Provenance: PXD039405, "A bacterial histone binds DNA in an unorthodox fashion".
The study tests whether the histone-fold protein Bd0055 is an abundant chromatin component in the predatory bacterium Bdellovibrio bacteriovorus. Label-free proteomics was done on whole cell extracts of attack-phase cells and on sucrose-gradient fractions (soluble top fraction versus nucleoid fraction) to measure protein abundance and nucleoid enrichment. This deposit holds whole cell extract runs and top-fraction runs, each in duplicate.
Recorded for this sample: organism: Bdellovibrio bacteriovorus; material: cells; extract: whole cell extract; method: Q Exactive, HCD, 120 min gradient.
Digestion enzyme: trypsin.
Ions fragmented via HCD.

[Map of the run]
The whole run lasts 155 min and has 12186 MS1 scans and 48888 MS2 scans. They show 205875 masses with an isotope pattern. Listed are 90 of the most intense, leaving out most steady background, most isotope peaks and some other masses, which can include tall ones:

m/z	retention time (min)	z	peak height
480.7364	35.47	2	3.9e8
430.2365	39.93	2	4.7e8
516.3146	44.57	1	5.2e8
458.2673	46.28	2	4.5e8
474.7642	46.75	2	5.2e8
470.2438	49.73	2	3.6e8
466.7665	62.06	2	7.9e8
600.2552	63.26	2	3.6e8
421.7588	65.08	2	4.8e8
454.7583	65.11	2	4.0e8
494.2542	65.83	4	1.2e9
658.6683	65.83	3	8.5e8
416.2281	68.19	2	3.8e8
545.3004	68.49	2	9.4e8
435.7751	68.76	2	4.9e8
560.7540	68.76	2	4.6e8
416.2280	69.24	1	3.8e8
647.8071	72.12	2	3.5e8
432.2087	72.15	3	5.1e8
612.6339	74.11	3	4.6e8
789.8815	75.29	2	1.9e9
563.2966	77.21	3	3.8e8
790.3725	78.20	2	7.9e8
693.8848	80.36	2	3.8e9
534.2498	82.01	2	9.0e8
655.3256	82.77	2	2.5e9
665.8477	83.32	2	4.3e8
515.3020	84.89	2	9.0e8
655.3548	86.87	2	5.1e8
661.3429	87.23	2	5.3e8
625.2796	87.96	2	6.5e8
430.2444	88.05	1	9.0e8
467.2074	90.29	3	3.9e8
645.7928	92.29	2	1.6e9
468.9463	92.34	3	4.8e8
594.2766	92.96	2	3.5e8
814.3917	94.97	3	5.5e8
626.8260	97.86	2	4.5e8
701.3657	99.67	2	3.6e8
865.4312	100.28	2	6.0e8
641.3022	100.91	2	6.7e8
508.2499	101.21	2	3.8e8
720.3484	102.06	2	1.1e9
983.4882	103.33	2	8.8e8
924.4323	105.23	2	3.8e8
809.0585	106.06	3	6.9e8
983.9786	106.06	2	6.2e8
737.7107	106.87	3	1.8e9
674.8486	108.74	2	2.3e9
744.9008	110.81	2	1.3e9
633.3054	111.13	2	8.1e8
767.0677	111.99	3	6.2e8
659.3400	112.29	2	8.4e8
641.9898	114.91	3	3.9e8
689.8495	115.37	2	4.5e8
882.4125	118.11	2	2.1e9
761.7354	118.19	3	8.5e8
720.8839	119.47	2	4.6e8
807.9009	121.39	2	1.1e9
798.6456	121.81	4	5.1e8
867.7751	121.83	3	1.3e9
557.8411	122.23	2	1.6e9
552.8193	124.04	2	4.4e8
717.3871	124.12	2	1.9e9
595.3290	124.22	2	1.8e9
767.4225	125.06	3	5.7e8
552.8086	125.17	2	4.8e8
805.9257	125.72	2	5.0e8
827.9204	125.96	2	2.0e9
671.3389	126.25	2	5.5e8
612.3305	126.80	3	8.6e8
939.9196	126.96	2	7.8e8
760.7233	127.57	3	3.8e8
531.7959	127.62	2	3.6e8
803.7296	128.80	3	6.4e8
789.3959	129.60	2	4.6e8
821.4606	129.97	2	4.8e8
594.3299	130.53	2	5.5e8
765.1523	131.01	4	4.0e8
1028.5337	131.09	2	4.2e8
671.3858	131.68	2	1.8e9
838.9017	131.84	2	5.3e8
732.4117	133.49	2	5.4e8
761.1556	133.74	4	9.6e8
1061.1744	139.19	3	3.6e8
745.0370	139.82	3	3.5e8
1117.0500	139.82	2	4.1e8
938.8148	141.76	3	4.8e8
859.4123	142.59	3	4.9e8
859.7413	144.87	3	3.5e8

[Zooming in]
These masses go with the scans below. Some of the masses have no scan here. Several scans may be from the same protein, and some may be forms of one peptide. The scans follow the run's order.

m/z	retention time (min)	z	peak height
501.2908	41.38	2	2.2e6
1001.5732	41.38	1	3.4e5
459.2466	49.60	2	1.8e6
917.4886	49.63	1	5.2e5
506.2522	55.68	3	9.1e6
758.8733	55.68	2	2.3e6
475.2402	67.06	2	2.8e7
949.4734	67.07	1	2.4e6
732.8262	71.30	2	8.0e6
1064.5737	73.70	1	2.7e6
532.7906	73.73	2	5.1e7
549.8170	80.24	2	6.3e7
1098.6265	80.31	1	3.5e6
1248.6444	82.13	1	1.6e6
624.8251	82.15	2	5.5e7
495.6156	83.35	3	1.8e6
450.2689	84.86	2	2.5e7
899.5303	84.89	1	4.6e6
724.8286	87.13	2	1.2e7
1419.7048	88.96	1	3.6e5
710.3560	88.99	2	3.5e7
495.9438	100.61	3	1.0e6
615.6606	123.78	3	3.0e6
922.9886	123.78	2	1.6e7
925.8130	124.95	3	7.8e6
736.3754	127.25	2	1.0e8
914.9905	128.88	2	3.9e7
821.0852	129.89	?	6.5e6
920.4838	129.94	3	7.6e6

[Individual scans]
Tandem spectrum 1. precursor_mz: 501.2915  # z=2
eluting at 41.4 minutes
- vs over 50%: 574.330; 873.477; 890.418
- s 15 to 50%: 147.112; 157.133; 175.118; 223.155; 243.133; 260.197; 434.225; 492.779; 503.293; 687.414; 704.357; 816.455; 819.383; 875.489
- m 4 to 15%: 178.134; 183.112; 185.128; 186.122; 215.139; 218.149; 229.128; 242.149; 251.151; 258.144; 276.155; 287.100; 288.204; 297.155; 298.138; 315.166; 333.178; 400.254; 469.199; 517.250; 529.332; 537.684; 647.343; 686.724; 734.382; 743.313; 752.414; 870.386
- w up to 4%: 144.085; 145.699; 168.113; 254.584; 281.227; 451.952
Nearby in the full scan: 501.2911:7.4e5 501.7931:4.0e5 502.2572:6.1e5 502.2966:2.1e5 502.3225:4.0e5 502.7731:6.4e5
Fragment annotation: 175.118 is y1, 503.293 is y5, 574.330 is y6, 687.414 is y7, 816.455 is y8, 873.477 is y9, 186.122 is b2, 315.166 is b3, 229.128 is y2-NH3, 168.113 is b2-H2O, 297.155 is b3-H2O, 298.138 is b3-NH3, 492.779 is prec-NH3 2+, 215.139 is internal EI-CO, 242.149 is internal GIA, 243.133 is internal EI, 258.144 is internal SGI
Interpretation: KGEIASGIAR (99%)
Source protein: Transcription termination/antitermination protein NusA (nusA, Q6MMS7)
Probably co-isolated: IADGNVTDAK, 2+, precursor 502.26. Ions: 147.112 is y1, 185.128 is b2, 218.149 is y2, 333.178 is y3, 434.225 is y4, 704.357 is y7, 819.383 is y8, 890.418 is y9

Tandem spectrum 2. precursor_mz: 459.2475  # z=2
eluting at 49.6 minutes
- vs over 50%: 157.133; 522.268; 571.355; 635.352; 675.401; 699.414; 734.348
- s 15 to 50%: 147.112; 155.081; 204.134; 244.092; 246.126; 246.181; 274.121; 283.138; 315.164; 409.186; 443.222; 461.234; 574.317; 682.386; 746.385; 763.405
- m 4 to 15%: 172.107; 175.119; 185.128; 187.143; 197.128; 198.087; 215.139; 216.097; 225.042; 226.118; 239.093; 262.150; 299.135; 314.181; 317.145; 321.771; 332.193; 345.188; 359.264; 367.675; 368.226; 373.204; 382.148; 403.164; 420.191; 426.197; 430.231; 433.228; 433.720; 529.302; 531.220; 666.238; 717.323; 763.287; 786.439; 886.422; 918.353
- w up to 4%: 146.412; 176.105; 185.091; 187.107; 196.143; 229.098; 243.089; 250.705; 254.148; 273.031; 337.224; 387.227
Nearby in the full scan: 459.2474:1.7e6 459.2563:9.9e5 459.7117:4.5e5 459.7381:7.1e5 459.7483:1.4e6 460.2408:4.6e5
Fragment annotation: 175.119 is y1, 262.150 is y2, 409.186 is y3, 522.268 is y4, 635.352 is y5, 763.405 is y6, 155.081 is b2, 283.138 is b3, 345.188 is y3-CH4SO, 571.355 is y5-CH4SO, 699.414 is y6-CH4SO, 746.385 is y6-NH3, 373.204 is y6-H2O 2+
Interpretation: GPQIIM[+15.9949]SR (99%)
Source protein: Transcription termination/antitermination protein NusA (nusA, Q6MMS7)

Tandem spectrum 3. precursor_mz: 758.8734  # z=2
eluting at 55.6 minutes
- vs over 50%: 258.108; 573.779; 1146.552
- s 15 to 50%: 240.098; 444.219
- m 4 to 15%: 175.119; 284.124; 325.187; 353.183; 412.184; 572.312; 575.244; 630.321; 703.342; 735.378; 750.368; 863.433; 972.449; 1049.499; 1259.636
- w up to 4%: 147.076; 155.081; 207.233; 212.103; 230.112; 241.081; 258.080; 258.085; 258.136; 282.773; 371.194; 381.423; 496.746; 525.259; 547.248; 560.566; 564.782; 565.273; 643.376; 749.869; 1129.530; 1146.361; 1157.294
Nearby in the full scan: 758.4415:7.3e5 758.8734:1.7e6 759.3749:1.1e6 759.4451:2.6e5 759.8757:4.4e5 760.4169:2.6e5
Fragment annotation: 175.119 is y1, 444.219 is y4, 572.312 is y5, 735.378 is y6, 863.433 is y7, 496.746 is y8 2+, 1049.499 is y9, 1146.552 is y10, 573.779 is y10 2+, 1259.636 is y11, 630.321 is y11 2+, 258.108 is b2, 371.194 is b3, 1129.530 is y10-NH3, 240.098 is b2-H2O, 241.081 is b2-NH3, 353.183 is b3-H2O, 230.112 is a2, 749.869 is prec-H2O 2+, 155.081 is internal PG, 284.124 is internal PGE, 412.184 is internal PGEQ, 575.244 is internal PGEQY, 703.342 is internal PGEQYK
Interpretation: EQIPGEQYKPGDR (99%)
Source protein: Transcription termination/antitermination protein NusA (nusA, Q6MMS7)

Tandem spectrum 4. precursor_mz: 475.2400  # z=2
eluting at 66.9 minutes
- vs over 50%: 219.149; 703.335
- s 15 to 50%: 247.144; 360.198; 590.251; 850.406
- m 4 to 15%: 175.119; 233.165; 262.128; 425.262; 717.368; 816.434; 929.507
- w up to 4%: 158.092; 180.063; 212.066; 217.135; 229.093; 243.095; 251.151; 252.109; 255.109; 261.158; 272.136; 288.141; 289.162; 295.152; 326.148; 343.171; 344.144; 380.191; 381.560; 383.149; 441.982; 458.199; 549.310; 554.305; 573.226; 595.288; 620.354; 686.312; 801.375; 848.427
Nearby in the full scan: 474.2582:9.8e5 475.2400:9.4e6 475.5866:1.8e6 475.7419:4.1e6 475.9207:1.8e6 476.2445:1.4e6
Fragment annotation: 175.119 is y1, 289.162 is y2, 360.198 is y3, 590.251 is y5, 703.335 is y6, 850.406 is y7, 247.144 is b2, 158.092 is y1-NH3, 272.136 is y2-NH3, 343.171 is y3-NH3, 458.199 is y4-NH3, 573.226 is y5-NH3, 686.312 is y6-NH3, 219.149 is a2, 233.165 is internal FL-CO, 261.158 is internal FL, 344.144 is internal LDD
Interpretation: VFLDDANR (99%)
Source protein: Transcription termination/antitermination protein NusA (nusA, Q6MMS7)

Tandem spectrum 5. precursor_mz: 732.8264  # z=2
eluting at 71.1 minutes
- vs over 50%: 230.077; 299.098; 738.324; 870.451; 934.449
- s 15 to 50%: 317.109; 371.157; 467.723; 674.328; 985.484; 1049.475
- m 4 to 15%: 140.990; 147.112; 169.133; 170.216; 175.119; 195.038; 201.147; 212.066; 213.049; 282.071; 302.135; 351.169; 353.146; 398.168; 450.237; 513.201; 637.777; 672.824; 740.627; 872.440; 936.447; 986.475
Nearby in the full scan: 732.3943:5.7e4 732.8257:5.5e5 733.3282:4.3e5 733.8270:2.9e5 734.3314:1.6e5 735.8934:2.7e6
Fragment annotation: 147.112 is y1, 351.169 is y3, 450.237 is y4, 738.324 is y7, 934.449 is y9, 467.723 is y9 2+, 1049.475 is y10, 230.077 is b2, 317.109 is b3, 674.328 is y7-CH4SO, 870.451 is y9-CH4SO, 212.066 is b2-H2O, 213.049 is b2-NH3, 299.098 is b3-H2O, 398.168 is b4-H2O, 302.135 is internal SVD
Interpretation: DNSVDPVGAC[+57.0215]VGM[+15.9949]K (99%)
Source protein: Transcription termination/antitermination protein NusA (nusA, Q6MMS7)

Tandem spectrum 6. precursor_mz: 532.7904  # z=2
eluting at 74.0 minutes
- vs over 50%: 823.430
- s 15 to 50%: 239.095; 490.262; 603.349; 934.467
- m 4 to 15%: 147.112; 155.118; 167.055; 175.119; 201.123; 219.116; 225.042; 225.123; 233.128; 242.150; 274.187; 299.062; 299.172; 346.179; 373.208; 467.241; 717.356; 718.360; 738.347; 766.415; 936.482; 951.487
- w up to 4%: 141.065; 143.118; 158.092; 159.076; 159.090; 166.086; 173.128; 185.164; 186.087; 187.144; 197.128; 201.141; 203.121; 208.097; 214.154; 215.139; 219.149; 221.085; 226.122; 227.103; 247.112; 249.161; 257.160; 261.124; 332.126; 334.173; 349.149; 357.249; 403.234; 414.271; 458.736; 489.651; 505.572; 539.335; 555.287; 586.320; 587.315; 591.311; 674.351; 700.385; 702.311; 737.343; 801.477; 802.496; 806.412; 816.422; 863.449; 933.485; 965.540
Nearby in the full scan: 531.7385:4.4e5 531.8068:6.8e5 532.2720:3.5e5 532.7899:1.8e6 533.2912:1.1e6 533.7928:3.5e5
Fragment annotation: 175.119 is y1, 274.187 is y2, 403.234 is y3, 490.262 is y4, 603.349 is y5, 766.415 is y6, 823.430 is y7, 951.487 is y8, 242.150 is b2, 299.172 is b3, 158.092 is y1-NH3, 257.160 is y2-NH3, 586.320 is y5-NH3, 806.412 is y7-NH3, 933.485 is y8-H2O, 934.467 is y8-NH3, 467.241 is y8-H2O 2+, 225.123 is b2-NH3, 214.154 is a2, 173.128 is internal LS-CO, 186.087 is internal QG, 201.123 is internal LS, 349.149 is internal QGY
Interpretation: IQGYLSEVR (99%)
Source protein: Transcription termination/antitermination protein NusA (nusA, Q6MMS7)

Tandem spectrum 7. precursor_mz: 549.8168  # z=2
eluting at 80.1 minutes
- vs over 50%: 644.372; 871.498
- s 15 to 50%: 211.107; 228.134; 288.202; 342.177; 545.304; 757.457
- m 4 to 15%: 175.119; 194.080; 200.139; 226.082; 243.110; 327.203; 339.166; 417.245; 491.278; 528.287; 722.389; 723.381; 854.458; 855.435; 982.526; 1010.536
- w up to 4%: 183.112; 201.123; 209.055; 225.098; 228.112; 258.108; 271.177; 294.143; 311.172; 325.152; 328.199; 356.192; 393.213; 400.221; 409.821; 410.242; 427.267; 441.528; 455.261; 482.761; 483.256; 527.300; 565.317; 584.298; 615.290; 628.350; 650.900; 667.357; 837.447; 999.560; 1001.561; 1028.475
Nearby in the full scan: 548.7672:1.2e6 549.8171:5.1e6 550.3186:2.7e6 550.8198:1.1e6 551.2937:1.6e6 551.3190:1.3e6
Fragment annotation: 175.119 is y1, 288.202 is y2, 417.245 is y3, 545.304 is y4, 644.372 is y5, 757.457 is y6, 871.498 is y7, 999.560 is y8, 228.134 is b2, 342.177 is b3, 455.261 is b4, 271.177 is y2-NH3, 400.221 is y3-NH3, 982.526 is y8-NH3, 491.278 is y8-H2O 2+, 211.107 is b2-NH3, 325.152 is b3-NH3, 200.139 is a2, 427.267 is a4, 243.110 is internal QN, 258.108 is internal QE, 327.203 is internal NIV, 356.192 is internal QNI
Interpretation: VQNIVQELR (99%)
Source protein: Transcription termination/antitermination protein NusA (nusA, Q6MMS7)

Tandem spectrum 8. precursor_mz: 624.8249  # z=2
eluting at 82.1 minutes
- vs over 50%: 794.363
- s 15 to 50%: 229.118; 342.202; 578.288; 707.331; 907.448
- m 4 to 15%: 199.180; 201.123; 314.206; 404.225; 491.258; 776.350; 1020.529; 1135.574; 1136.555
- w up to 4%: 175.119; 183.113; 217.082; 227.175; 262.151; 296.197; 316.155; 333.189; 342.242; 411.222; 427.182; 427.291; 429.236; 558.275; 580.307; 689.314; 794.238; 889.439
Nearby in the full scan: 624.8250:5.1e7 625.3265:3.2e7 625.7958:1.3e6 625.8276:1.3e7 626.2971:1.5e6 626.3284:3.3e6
Fragment annotation: 175.119 is y1, 262.151 is y2, 333.189 is y3, 404.225 is y4, 491.258 is y5, 578.288 is y6, 707.331 is y7, 794.363 is y8, 907.448 is y9, 1020.529 is y10, 229.118 is b2, 342.202 is b3, 689.314 is y7-H2O, 776.350 is y8-H2O, 889.439 is y9-H2O, 201.123 is a2, 314.206 is a3, 199.180 is internal II-CO, 217.082 is internal SE, 227.175 is internal II, 429.236 is internal DIIS
Interpretation: LDIISESSAASR (99%)
Source protein: Transcription termination/antitermination protein NusA (nusA, Q6MMS7)

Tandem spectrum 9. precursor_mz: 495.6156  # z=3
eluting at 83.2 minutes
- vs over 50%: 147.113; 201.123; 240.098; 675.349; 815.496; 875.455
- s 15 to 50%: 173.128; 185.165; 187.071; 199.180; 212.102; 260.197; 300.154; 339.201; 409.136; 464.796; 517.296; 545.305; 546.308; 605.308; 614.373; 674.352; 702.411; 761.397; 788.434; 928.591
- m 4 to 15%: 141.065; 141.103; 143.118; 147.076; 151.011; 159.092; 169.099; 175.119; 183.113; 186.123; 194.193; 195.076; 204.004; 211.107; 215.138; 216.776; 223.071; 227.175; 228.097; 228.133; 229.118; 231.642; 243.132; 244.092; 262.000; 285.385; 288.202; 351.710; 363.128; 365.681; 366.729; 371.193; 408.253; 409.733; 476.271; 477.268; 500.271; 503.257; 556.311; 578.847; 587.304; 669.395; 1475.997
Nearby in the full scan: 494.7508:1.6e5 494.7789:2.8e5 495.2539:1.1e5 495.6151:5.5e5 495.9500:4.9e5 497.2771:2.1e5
Fragment annotation: 147.113 is y1, 260.197 is y2, 517.296 is y4, 702.411 is y5, 351.710 is y5 2+, 815.496 is y6, 408.253 is y6 2+, 928.591 is y7, 464.796 is y7 2+, 578.847 is y9 2+, 614.373 is y10 2+, 500.271 is y4-NH3, 669.395 is y11-H2O 2+, 240.098 is b2-H2O, 300.154 is internal ADL, 371.193 is internal QEL, 556.311 is internal LK[+57.0215]QE
Interpretation: EQADLLLK[+57.0215]QELK (75%)
Source protein: Transcription termination/antitermination protein NusA (nusA, Q6MMS7), if the peptide is right

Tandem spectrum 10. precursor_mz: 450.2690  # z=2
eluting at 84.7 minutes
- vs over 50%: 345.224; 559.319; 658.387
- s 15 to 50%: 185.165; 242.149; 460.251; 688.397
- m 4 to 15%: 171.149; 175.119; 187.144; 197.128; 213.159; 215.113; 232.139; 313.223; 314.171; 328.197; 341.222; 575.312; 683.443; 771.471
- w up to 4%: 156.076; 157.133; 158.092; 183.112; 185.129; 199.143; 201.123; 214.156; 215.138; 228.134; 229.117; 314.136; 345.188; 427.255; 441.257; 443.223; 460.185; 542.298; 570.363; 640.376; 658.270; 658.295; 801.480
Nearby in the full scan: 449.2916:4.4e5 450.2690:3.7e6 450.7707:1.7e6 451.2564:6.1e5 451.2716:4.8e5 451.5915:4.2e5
Fragment annotation: 175.119 is y1, 232.139 is y2, 345.224 is y3, 460.251 is y4, 559.319 is y5, 658.387 is y6, 771.471 is y7, 242.149 is b3, 158.092 is y1-NH3, 215.113 is y2-NH3, 328.197 is y3-NH3, 443.223 is y4-NH3, 542.298 is y5-NH3, 640.376 is y6-H2O, 214.156 is a3, 157.133 is internal AI-CO, 171.149 is internal VV-CO, 185.129 is internal AI, 185.165 is internal IV-CO, 199.143 is internal VV, 201.123 is internal DL-CO, 213.159 is internal IV, 229.117 is internal DL, 314.171 is internal VVD, 427.255 is internal IVVD
Interpretation: GAIVVDLGR (99%)
Source protein: Transcription termination/antitermination protein NusA (nusA, Q6MMS7)

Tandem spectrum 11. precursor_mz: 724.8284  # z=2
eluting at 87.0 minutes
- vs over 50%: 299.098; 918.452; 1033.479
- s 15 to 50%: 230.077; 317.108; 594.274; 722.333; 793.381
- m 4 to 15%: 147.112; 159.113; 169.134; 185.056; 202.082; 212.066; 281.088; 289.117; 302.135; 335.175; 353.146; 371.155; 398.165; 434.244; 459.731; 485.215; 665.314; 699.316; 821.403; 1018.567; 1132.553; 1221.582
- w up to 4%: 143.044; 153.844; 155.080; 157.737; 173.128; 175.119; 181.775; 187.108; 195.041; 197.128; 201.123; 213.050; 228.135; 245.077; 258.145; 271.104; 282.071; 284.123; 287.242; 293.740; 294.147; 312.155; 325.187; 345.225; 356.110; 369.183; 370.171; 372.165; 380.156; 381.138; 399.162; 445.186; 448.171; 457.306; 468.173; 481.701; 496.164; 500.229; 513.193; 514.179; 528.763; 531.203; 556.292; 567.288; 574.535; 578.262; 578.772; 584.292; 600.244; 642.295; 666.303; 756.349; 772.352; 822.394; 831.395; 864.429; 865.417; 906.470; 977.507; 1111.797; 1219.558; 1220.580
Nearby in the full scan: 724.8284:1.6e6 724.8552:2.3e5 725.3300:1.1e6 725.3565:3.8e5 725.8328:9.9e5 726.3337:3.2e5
Compared with scan 5, this peptide measures about 16.00 Da lighter. The peaks in common include scan 5's b2, b3 and y1. Shifted by that mass, divided by the ion's charge: that scan's y3 to 335.175, y4 to 434.244, y7 to 722.333, y9 to 918.452, y9 2+ to 459.731.
Fragment annotation: 147.112 is y1, 335.175 is y3, 434.244 is y4, 594.274 is y5, 665.314 is y6, 722.333 is y7, 821.403 is y8, 918.452 is y9, 459.731 is y9 2+, 1033.479 is y10, 1132.553 is y11, 230.077 is b2, 317.108 is b3, 531.203 is b5, 212.066 is b2-H2O, 213.050 is b2-NH3, 299.098 is b3-H2O, 398.165 is b4-H2O, 513.193 is b5-H2O, 514.179 is b5-NH3, 202.082 is a2, 289.117 is a3, 159.113 is internal SV-CO, 169.134 is internal PV-CO, 187.108 is internal SV, 197.128 is internal PV, 284.123 is internal SVD-H2O, 302.135 is internal SVD, 312.155 is internal VDP, 325.187 is internal PVGA, 448.171 is internal C[+57.0215]VGM, 485.215 is internal PVGAC[+57.0215]
Interpretation: DNSVDPVGAC[+57.0215]VGMK (99%)
Source protein: Transcription termination/antitermination protein NusA (nusA, Q6MMS7)
Probably co-isolated: VQDELAPEGFSTR, 2+, precursor 724.86. Ions: 175.119 is y1, 228.135 is b2, 567.288 is y5, 793.381 is y7, 977.507 is y9, 1221.582 is y11

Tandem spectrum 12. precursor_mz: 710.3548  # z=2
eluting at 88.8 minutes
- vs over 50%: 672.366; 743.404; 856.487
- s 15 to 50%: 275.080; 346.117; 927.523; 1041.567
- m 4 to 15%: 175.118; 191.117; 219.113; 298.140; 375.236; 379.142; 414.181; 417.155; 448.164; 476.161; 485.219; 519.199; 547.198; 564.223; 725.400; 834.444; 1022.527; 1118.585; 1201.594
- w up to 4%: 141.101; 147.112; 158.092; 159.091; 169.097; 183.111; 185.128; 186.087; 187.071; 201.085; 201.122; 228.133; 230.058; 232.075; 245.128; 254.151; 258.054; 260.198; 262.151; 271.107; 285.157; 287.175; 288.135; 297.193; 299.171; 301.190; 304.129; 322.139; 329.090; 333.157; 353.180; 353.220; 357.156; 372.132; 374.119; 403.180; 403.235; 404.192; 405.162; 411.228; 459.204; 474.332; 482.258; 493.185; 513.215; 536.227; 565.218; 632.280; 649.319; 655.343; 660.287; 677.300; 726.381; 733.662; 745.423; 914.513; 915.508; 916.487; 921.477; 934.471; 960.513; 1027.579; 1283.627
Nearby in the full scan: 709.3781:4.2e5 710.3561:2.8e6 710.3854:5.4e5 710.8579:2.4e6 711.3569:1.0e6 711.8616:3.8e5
Fragment annotation: 175.118 is y1, 262.151 is y2, 375.236 is y3, 672.366 is y6, 743.404 is y7, 856.487 is y8, 927.523 is y9, 1041.567 is y10, 1201.594 is y11, 219.113 is b2, 379.142 is b3, 493.185 is b4, 564.223 is b5, 677.300 is b6, 158.092 is y1-NH3, 655.343 is y6-NH3, 726.381 is y7-NH3, 476.161 is b4-NH3, 547.198 is b5-NH3, 191.117 is a2, 536.227 is a5, 141.101 is internal AP-CO, 169.097 is internal AP, 183.111 is internal IS-H2O, 185.128 is internal AL, 186.087 is internal NA, 201.085 is internal AE, 201.122 is internal IS, 232.075 is internal AC[+57.0215], 275.080 is internal C[+57.0215]N, 298.140 is internal PAE, 299.171 is internal NAL, 346.117 is internal AC[+57.0215]N, 353.220 is internal ALAP, 417.155 is internal AC[+57.0215]NA, 459.204 is internal C[+57.0215]NAL
Interpretation: FAC[+57.0215]NALAPAEISR (99%)
Source protein: Transcription termination/antitermination protein NusA (nusA, Q6MMS7)
Probably co-isolated: INGITSPNAYTLR, 2+, precursor 710.38. Ions: 228.133 is b2, 285.157 is b3, 834.444 is y7, 921.477 is y8, 1022.527 is y9

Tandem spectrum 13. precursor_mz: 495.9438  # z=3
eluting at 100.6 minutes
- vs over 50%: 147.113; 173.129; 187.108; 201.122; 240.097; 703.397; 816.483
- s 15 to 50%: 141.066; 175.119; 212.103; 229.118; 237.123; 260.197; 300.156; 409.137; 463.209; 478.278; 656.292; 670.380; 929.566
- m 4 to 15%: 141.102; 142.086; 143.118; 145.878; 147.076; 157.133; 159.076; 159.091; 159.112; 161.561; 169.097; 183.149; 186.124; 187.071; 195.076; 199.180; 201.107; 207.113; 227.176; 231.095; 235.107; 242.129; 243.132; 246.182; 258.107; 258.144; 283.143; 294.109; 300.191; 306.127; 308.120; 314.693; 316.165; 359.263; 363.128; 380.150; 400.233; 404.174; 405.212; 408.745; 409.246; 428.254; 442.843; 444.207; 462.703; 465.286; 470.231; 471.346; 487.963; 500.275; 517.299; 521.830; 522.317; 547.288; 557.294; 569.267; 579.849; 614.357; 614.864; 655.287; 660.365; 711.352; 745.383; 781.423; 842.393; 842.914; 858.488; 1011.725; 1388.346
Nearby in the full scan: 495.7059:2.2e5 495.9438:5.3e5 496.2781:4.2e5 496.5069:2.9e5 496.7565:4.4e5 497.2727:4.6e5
Fragment annotation: 147.113 is y1, 260.197 is y2, 517.299 is y4, 703.397 is y5, 816.483 is y6, 408.745 is y6 2+, 929.566 is y7, 465.286 is y7 2+, 521.830 is y8 2+, 614.864 is y10 2+, 258.107 is b2, 500.275 is y4-NH3, 400.233 is y6-NH3 2+, 670.380 is y11-NH3 2+, 240.097 is b2-H2O, 300.156 is internal ADL, 444.207 is internal K[+58.0055]QE, 557.294 is internal LK[+58.0055]QE
Interpretation: EQADLLLK[+58.0055]QELK (75%)
Source protein: Transcription termination/antitermination protein NusA (nusA, Q6MMS7), if the peptide is right

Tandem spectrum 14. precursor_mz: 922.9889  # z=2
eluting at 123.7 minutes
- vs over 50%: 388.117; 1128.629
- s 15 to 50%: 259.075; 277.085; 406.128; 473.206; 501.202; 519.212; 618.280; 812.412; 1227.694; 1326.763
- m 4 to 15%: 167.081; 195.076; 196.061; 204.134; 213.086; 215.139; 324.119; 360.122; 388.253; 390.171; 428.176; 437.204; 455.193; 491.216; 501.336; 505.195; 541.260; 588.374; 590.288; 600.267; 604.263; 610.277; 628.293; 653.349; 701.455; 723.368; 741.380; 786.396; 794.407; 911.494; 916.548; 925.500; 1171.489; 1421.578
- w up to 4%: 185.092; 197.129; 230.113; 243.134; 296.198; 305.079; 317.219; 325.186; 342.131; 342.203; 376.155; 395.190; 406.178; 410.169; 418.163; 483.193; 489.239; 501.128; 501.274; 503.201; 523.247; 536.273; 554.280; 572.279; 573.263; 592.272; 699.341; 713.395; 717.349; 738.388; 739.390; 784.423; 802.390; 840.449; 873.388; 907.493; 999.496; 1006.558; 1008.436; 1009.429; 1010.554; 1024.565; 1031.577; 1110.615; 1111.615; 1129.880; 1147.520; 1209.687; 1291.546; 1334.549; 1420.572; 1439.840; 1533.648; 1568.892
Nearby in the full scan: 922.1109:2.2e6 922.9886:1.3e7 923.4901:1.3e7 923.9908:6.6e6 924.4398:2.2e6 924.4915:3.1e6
Fragment annotation: 204.134 is y2, 317.219 is y3, 388.253 is y4, 501.336 is y5, 588.374 is y6, 701.455 is y7, 916.548 is y9, 1031.577 is y10, 1128.629 is y11, 1227.694 is y12, 1326.763 is y13, 1439.840 is y14, 1568.892 is y15, 277.085 is b2, 406.128 is b3, 519.212 is b4, 618.280 is b5, 717.349 is b6, 1110.615 is y11-H2O, 1209.687 is y12-H2O, 213.086 is b2-CH4SO, 259.075 is b2-H2O, 342.131 is b3-CH4SO, 388.117 is b3-H2O, 501.202 is b4-H2O, 554.280 is b5-CH4SO, 600.267 is b5-H2O, 653.349 is b6-CH4SO, 699.341 is b6-H2O, 491.216 is a4, 590.288 is a5, 197.129 is internal VP, 215.139 is internal EI-CO, 243.134 is internal EI, 296.198 is internal VVP, 342.203 is internal EIV, 390.171 is internal M[+15.9949]EI, 428.176 is internal PDSQ, 489.239 is internal M[+15.9949]EIV, 541.260 is internal PDSQL, 628.293 is internal PDSQLS, 1111.615 is y11-H2O M+1
Interpretation: EM[+15.9949]EIVVPDSQLSLAIGK (99%)
Source protein: Transcription termination/antitermination protein NusA (nusA, Q6MMS7)

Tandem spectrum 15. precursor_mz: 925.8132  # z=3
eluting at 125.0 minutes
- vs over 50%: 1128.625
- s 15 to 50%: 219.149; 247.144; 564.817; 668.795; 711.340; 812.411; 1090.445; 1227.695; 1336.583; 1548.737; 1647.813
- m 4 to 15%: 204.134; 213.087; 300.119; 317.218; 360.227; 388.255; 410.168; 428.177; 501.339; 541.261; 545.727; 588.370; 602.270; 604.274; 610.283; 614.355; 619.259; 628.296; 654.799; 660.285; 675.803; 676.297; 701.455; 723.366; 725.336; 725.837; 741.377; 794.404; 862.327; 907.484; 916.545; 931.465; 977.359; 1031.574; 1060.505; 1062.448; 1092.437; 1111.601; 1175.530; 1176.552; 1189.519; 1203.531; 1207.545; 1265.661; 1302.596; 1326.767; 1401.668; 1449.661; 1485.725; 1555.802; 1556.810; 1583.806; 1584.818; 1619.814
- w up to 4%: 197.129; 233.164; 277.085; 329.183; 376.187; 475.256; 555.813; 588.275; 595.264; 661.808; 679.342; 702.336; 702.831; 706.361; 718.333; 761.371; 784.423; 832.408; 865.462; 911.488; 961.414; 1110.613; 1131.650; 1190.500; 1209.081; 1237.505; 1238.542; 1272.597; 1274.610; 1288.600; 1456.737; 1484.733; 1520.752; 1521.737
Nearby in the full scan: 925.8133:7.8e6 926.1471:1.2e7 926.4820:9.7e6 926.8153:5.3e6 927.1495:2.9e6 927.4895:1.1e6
Against scan 14, this peptide measures about 930.45 Da heavier. Shared peaks include scan 14's y5, y6, y7, y9, y10, y11, y12 and y13. Shifted by that mass: that scan's b2 to 1207.545 (b10 here), b3 to 1336.583 (b11 here), b4 to 1449.661 (b12 here), b5 to 1548.737 (b13 here), b6 to 1647.813 (b14 here).
Fragment annotation: 204.134 is y2, 317.218 is y3, 388.255 is y4, 501.339 is y5, 588.370 is y6, 701.455 is y7, 916.545 is y9, 1031.574 is y10, 1128.625 is y11, 564.817 is y11 2+, 1227.695 is y12, 614.355 is y12 2+, 1326.767 is y13, 247.144 is b2, 360.227 is b3, 475.256 is b4, 931.465 is b8, 1060.505 is b9, 1207.545 is b10, 604.274 is b10 2+, 1336.583 is b11, 668.795 is b11 2+, 1449.661 is b12, 725.336 is b12 2+, 1548.737 is b13, 1647.813 is b14, 1110.613 is y11-H2O, 1111.601 is y11-NH3, 555.813 is y11-H2O 2+, 595.264 is b10-H2O 2+, 660.285 is b11-NH3 2+, 1484.733 is b13-CH4SO, 1583.806 is b14-CH4SO, 219.149 is a2, 1619.814 is a14, 197.129 is internal VP, 213.087 is internal PD, 277.085 is internal EM[+15.9949], 300.119 is internal PDS, 329.183 is internal SQL, 376.187 is internal FLD, 428.177 is internal PDSQ, 541.261 is internal PDSQL, 628.296 is internal PDSQLS, 725.837 is b12 2+ M+1, 1485.725 is b13-CH4SO M+1, 1584.818 is b14-CH4SO M+1
Interpretation: VFLDDANREM[+15.9949]EIVVPDSQLSLAIGK (99%)
Source protein: Transcription termination/antitermination protein NusA (nusA, Q6MMS7)

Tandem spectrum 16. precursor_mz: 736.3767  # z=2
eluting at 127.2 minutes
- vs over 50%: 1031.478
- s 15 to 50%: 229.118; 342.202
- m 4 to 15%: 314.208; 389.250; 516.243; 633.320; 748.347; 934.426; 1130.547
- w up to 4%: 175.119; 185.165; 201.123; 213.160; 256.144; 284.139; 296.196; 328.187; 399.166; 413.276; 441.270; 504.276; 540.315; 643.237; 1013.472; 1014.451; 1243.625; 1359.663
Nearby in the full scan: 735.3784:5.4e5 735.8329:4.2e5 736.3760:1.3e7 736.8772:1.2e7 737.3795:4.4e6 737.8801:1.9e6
Fragment annotation: 175.119 is y1, 389.250 is y3, 504.276 is y4, 633.320 is y5, 748.347 is y6, 934.426 is y7, 1031.478 is y8, 516.243 is y8 2+, 1130.547 is y9, 1243.625 is y10, 229.118 is b2, 342.202 is b3, 441.270 is b4, 1013.472 is y8-H2O, 1014.451 is y8-NH3, 201.123 is a2, 314.208 is a3, 413.276 is a4, 185.165 is internal IV-CO, 213.160 is internal IV, 256.144 is internal PW-CO, 284.139 is internal PW, 328.187 is internal DIV, 399.166 is internal PWD, 643.237 is internal PWDED
Interpretation: IDIVPWDEDITR (99%)
Source protein: Transcription termination/antitermination protein NusA (nusA, Q6MMS7)

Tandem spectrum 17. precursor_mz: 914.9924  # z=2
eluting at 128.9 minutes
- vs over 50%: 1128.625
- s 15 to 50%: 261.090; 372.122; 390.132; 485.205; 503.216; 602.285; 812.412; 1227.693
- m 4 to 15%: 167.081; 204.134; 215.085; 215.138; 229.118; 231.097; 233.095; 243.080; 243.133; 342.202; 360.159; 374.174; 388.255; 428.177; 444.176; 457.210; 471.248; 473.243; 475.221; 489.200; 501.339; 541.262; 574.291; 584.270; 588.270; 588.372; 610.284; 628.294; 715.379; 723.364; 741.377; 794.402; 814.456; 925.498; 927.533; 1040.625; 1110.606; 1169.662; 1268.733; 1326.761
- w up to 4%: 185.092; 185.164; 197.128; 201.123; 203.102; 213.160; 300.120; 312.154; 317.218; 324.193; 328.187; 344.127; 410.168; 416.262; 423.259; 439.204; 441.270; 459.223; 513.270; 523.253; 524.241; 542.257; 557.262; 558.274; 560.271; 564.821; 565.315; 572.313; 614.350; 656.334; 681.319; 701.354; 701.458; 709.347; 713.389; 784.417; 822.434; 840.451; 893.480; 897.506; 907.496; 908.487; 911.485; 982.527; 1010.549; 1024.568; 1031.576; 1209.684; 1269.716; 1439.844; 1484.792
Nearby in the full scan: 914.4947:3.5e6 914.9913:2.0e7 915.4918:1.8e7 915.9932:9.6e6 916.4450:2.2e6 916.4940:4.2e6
Against scan 14, this peptide measures about 15.99 Da lighter. Shared peaks include scan 14's y5, y6, y7, y10, y11, y12, y13 and y14. Moved by the same mass: that scan's b2 to 261.090, b3 to 390.132, b4 to 503.216, b5 to 602.285, b6 to 701.354.
Fragment annotation: 204.134 is y2, 317.218 is y3, 388.255 is y4, 501.339 is y5, 588.372 is y6, 701.458 is y7, 1031.576 is y10, 1128.625 is y11, 564.821 is y11 2+, 1227.693 is y12, 614.350 is y12 2+, 1326.761 is y13, 1439.844 is y14, 261.090 is b2, 390.132 is b3, 503.216 is b4, 602.285 is b5, 701.354 is b6, 1110.606 is y11-H2O, 1209.684 is y12-H2O, 243.080 is b2-H2O, 372.122 is b3-H2O, 485.205 is b4-H2O, 584.270 is b5-H2O, 233.095 is a2, 475.221 is a4, 574.291 is a5, 185.164 is internal IV-CO, 197.128 is internal VP, 201.123 is internal LS, 213.160 is internal IV, 215.138 is internal EI-CO, 243.133 is internal EI, 300.120 is internal PDS, 312.154 is internal VPD, 324.193 is internal EIV-H2O, 342.202 is internal EIV, 374.174 is internal MEI, 428.177 is internal PDSQ, 441.270 is internal EIVV, 473.243 is internal MEIV, 541.262 is internal PDSQL, 628.294 is internal PDSQLS
Interpretation: EMEIVVPDSQLSLAIGK (99%)
Source protein: Transcription termination/antitermination protein NusA (nusA, Q6MMS7)

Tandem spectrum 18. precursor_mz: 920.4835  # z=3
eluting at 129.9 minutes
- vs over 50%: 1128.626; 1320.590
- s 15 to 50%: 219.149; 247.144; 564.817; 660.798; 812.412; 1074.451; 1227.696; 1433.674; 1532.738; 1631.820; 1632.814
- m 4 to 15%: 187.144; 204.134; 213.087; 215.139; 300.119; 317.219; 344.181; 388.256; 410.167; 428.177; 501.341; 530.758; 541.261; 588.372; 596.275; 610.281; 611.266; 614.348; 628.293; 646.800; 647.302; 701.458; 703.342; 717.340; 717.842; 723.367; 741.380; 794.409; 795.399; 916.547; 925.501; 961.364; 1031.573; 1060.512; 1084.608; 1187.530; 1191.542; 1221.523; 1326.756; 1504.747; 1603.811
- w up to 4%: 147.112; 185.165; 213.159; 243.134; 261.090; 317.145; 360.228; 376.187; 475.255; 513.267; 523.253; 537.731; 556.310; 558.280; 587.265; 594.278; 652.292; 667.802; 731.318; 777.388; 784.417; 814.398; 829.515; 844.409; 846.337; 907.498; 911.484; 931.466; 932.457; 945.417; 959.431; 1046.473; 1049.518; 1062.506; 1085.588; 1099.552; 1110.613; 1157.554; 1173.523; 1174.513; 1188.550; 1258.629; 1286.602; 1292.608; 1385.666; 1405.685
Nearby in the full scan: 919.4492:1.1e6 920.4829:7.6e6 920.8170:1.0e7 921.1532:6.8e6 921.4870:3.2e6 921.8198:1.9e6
Against scan 15, this peptide measures about 15.99 Da lighter. The peaks in common include that scan's y7, y9, y10, y11, y11 2+, y12, y12 2+ and y13. Moved by the same mass, divided by the ion's charge: that scan's b10 to 1191.542, b10 2+ to 596.275, b11 to 1320.590, b11 2+ to 660.798, b12 to 1433.674.
Fragment annotation: 147.112 is y1, 204.134 is y2, 317.219 is y3, 388.256 is y4, 501.341 is y5, 588.372 is y6, 701.458 is y7, 829.515 is y8, 916.547 is y9, 1031.573 is y10, 1128.626 is y11, 564.817 is y11 2+, 1227.696 is y12, 614.348 is y12 2+, 1326.756 is y13, 1085.588 is y20 2+, 247.144 is b2, 360.228 is b3, 475.255 is b4, 931.466 is b8, 1060.512 is b9, 530.758 is b9 2+, 1191.542 is b10, 596.275 is b10 2+, 1320.590 is b11, 660.798 is b11 2+, 1433.674 is b12, 717.340 is b12 2+, 1532.738 is b13, 1631.820 is b14, 1110.613 is y11-H2O, 1174.513 is b10-NH3, 219.149 is a2, 1405.685 is a12, 1504.747 is a13, 1603.811 is a14, 185.165 is internal IV-CO, 213.087 is internal PD, 213.159 is internal IV, 215.139 is internal EI-CO, 243.134 is internal EI, 261.090 is internal EM, 300.119 is internal PDS, 376.187 is internal FLD, 428.177 is internal PDSQ, 541.261 is internal PDSQL, 628.293 is internal PDSQLS, 717.842 is b12 2+ M+1, 1632.814 is b14 M+1
Interpretation: VFLDDANREMEIVVPDSQLSLAIGK (99%)
Source protein: Transcription termination/antitermination protein NusA (nusA, Q6MMS7)

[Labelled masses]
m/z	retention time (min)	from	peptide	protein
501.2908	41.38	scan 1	KGEIASGIAR	nusA
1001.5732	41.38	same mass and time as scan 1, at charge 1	KGEIASGIAR	nusA
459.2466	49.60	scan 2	GPQIIM[+15.9949]SR	nusA
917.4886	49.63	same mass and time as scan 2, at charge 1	GPQIIM[+15.9949]SR	nusA
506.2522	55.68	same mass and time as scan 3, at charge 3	EQIPGEQYKPGDR	nusA
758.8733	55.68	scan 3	EQIPGEQYKPGDR	nusA
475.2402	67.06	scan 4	VFLDDANR	nusA
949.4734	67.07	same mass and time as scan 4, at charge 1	VFLDDANR	nusA
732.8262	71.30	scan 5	DNSVDPVGAC[+57.0215]VGM[+15.9949]K	nusA
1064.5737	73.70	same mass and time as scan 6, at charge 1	IQGYLSEVR	nusA
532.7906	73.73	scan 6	IQGYLSEVR	nusA
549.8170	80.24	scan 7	VQNIVQELR	nusA
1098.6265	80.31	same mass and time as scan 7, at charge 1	VQNIVQELR	nusA
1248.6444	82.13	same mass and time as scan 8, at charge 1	LDIISESSAASR	nusA
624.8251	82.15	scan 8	LDIISESSAASR	nusA
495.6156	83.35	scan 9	EQADLLLK[+57.0215]QELK (uncertain)	nusA, if the peptide is right
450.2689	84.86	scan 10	GAIVVDLGR	nusA
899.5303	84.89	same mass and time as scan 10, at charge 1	GAIVVDLGR	nusA
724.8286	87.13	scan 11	DNSVDPVGAC[+57.0215]VGMK	nusA
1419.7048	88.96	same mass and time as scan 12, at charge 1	FAC[+57.0215]NALAPAEISR	nusA
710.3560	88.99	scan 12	FAC[+57.0215]NALAPAEISR	nusA
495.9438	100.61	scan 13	EQADLLLK[+58.0055]QELK (uncertain)	nusA, if the peptide is right
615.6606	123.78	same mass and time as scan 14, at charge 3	EM[+15.9949]EIVVPDSQLSLAIGK	nusA
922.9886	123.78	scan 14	EM[+15.9949]EIVVPDSQLSLAIGK	nusA
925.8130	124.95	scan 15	VFLDDANREM[+15.9949]EIVVPDSQLSLAIGK	nusA
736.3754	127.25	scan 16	IDIVPWDEDITR	nusA
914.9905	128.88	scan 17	EMEIVVPDSQLSLAIGK	nusA
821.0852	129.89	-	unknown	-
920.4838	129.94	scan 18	VFLDDANREMEIVVPDSQLSLAIGK	nusA

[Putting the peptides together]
- Scans 1, 2, 3, 4, 5, 6, 7, 8, 10, 11, 12, 14, 15, 16, 17 and 18: 13 peptides of Transcription termination/antitermination protein NusA (nusA, Q6MMS7). These scans cover residues 140-149, 154-162, 171-192, 197-204, 247-260, 264-272, 276-325 and 341-352 of its 462 residues. Scans 9 and 13 may belong here too.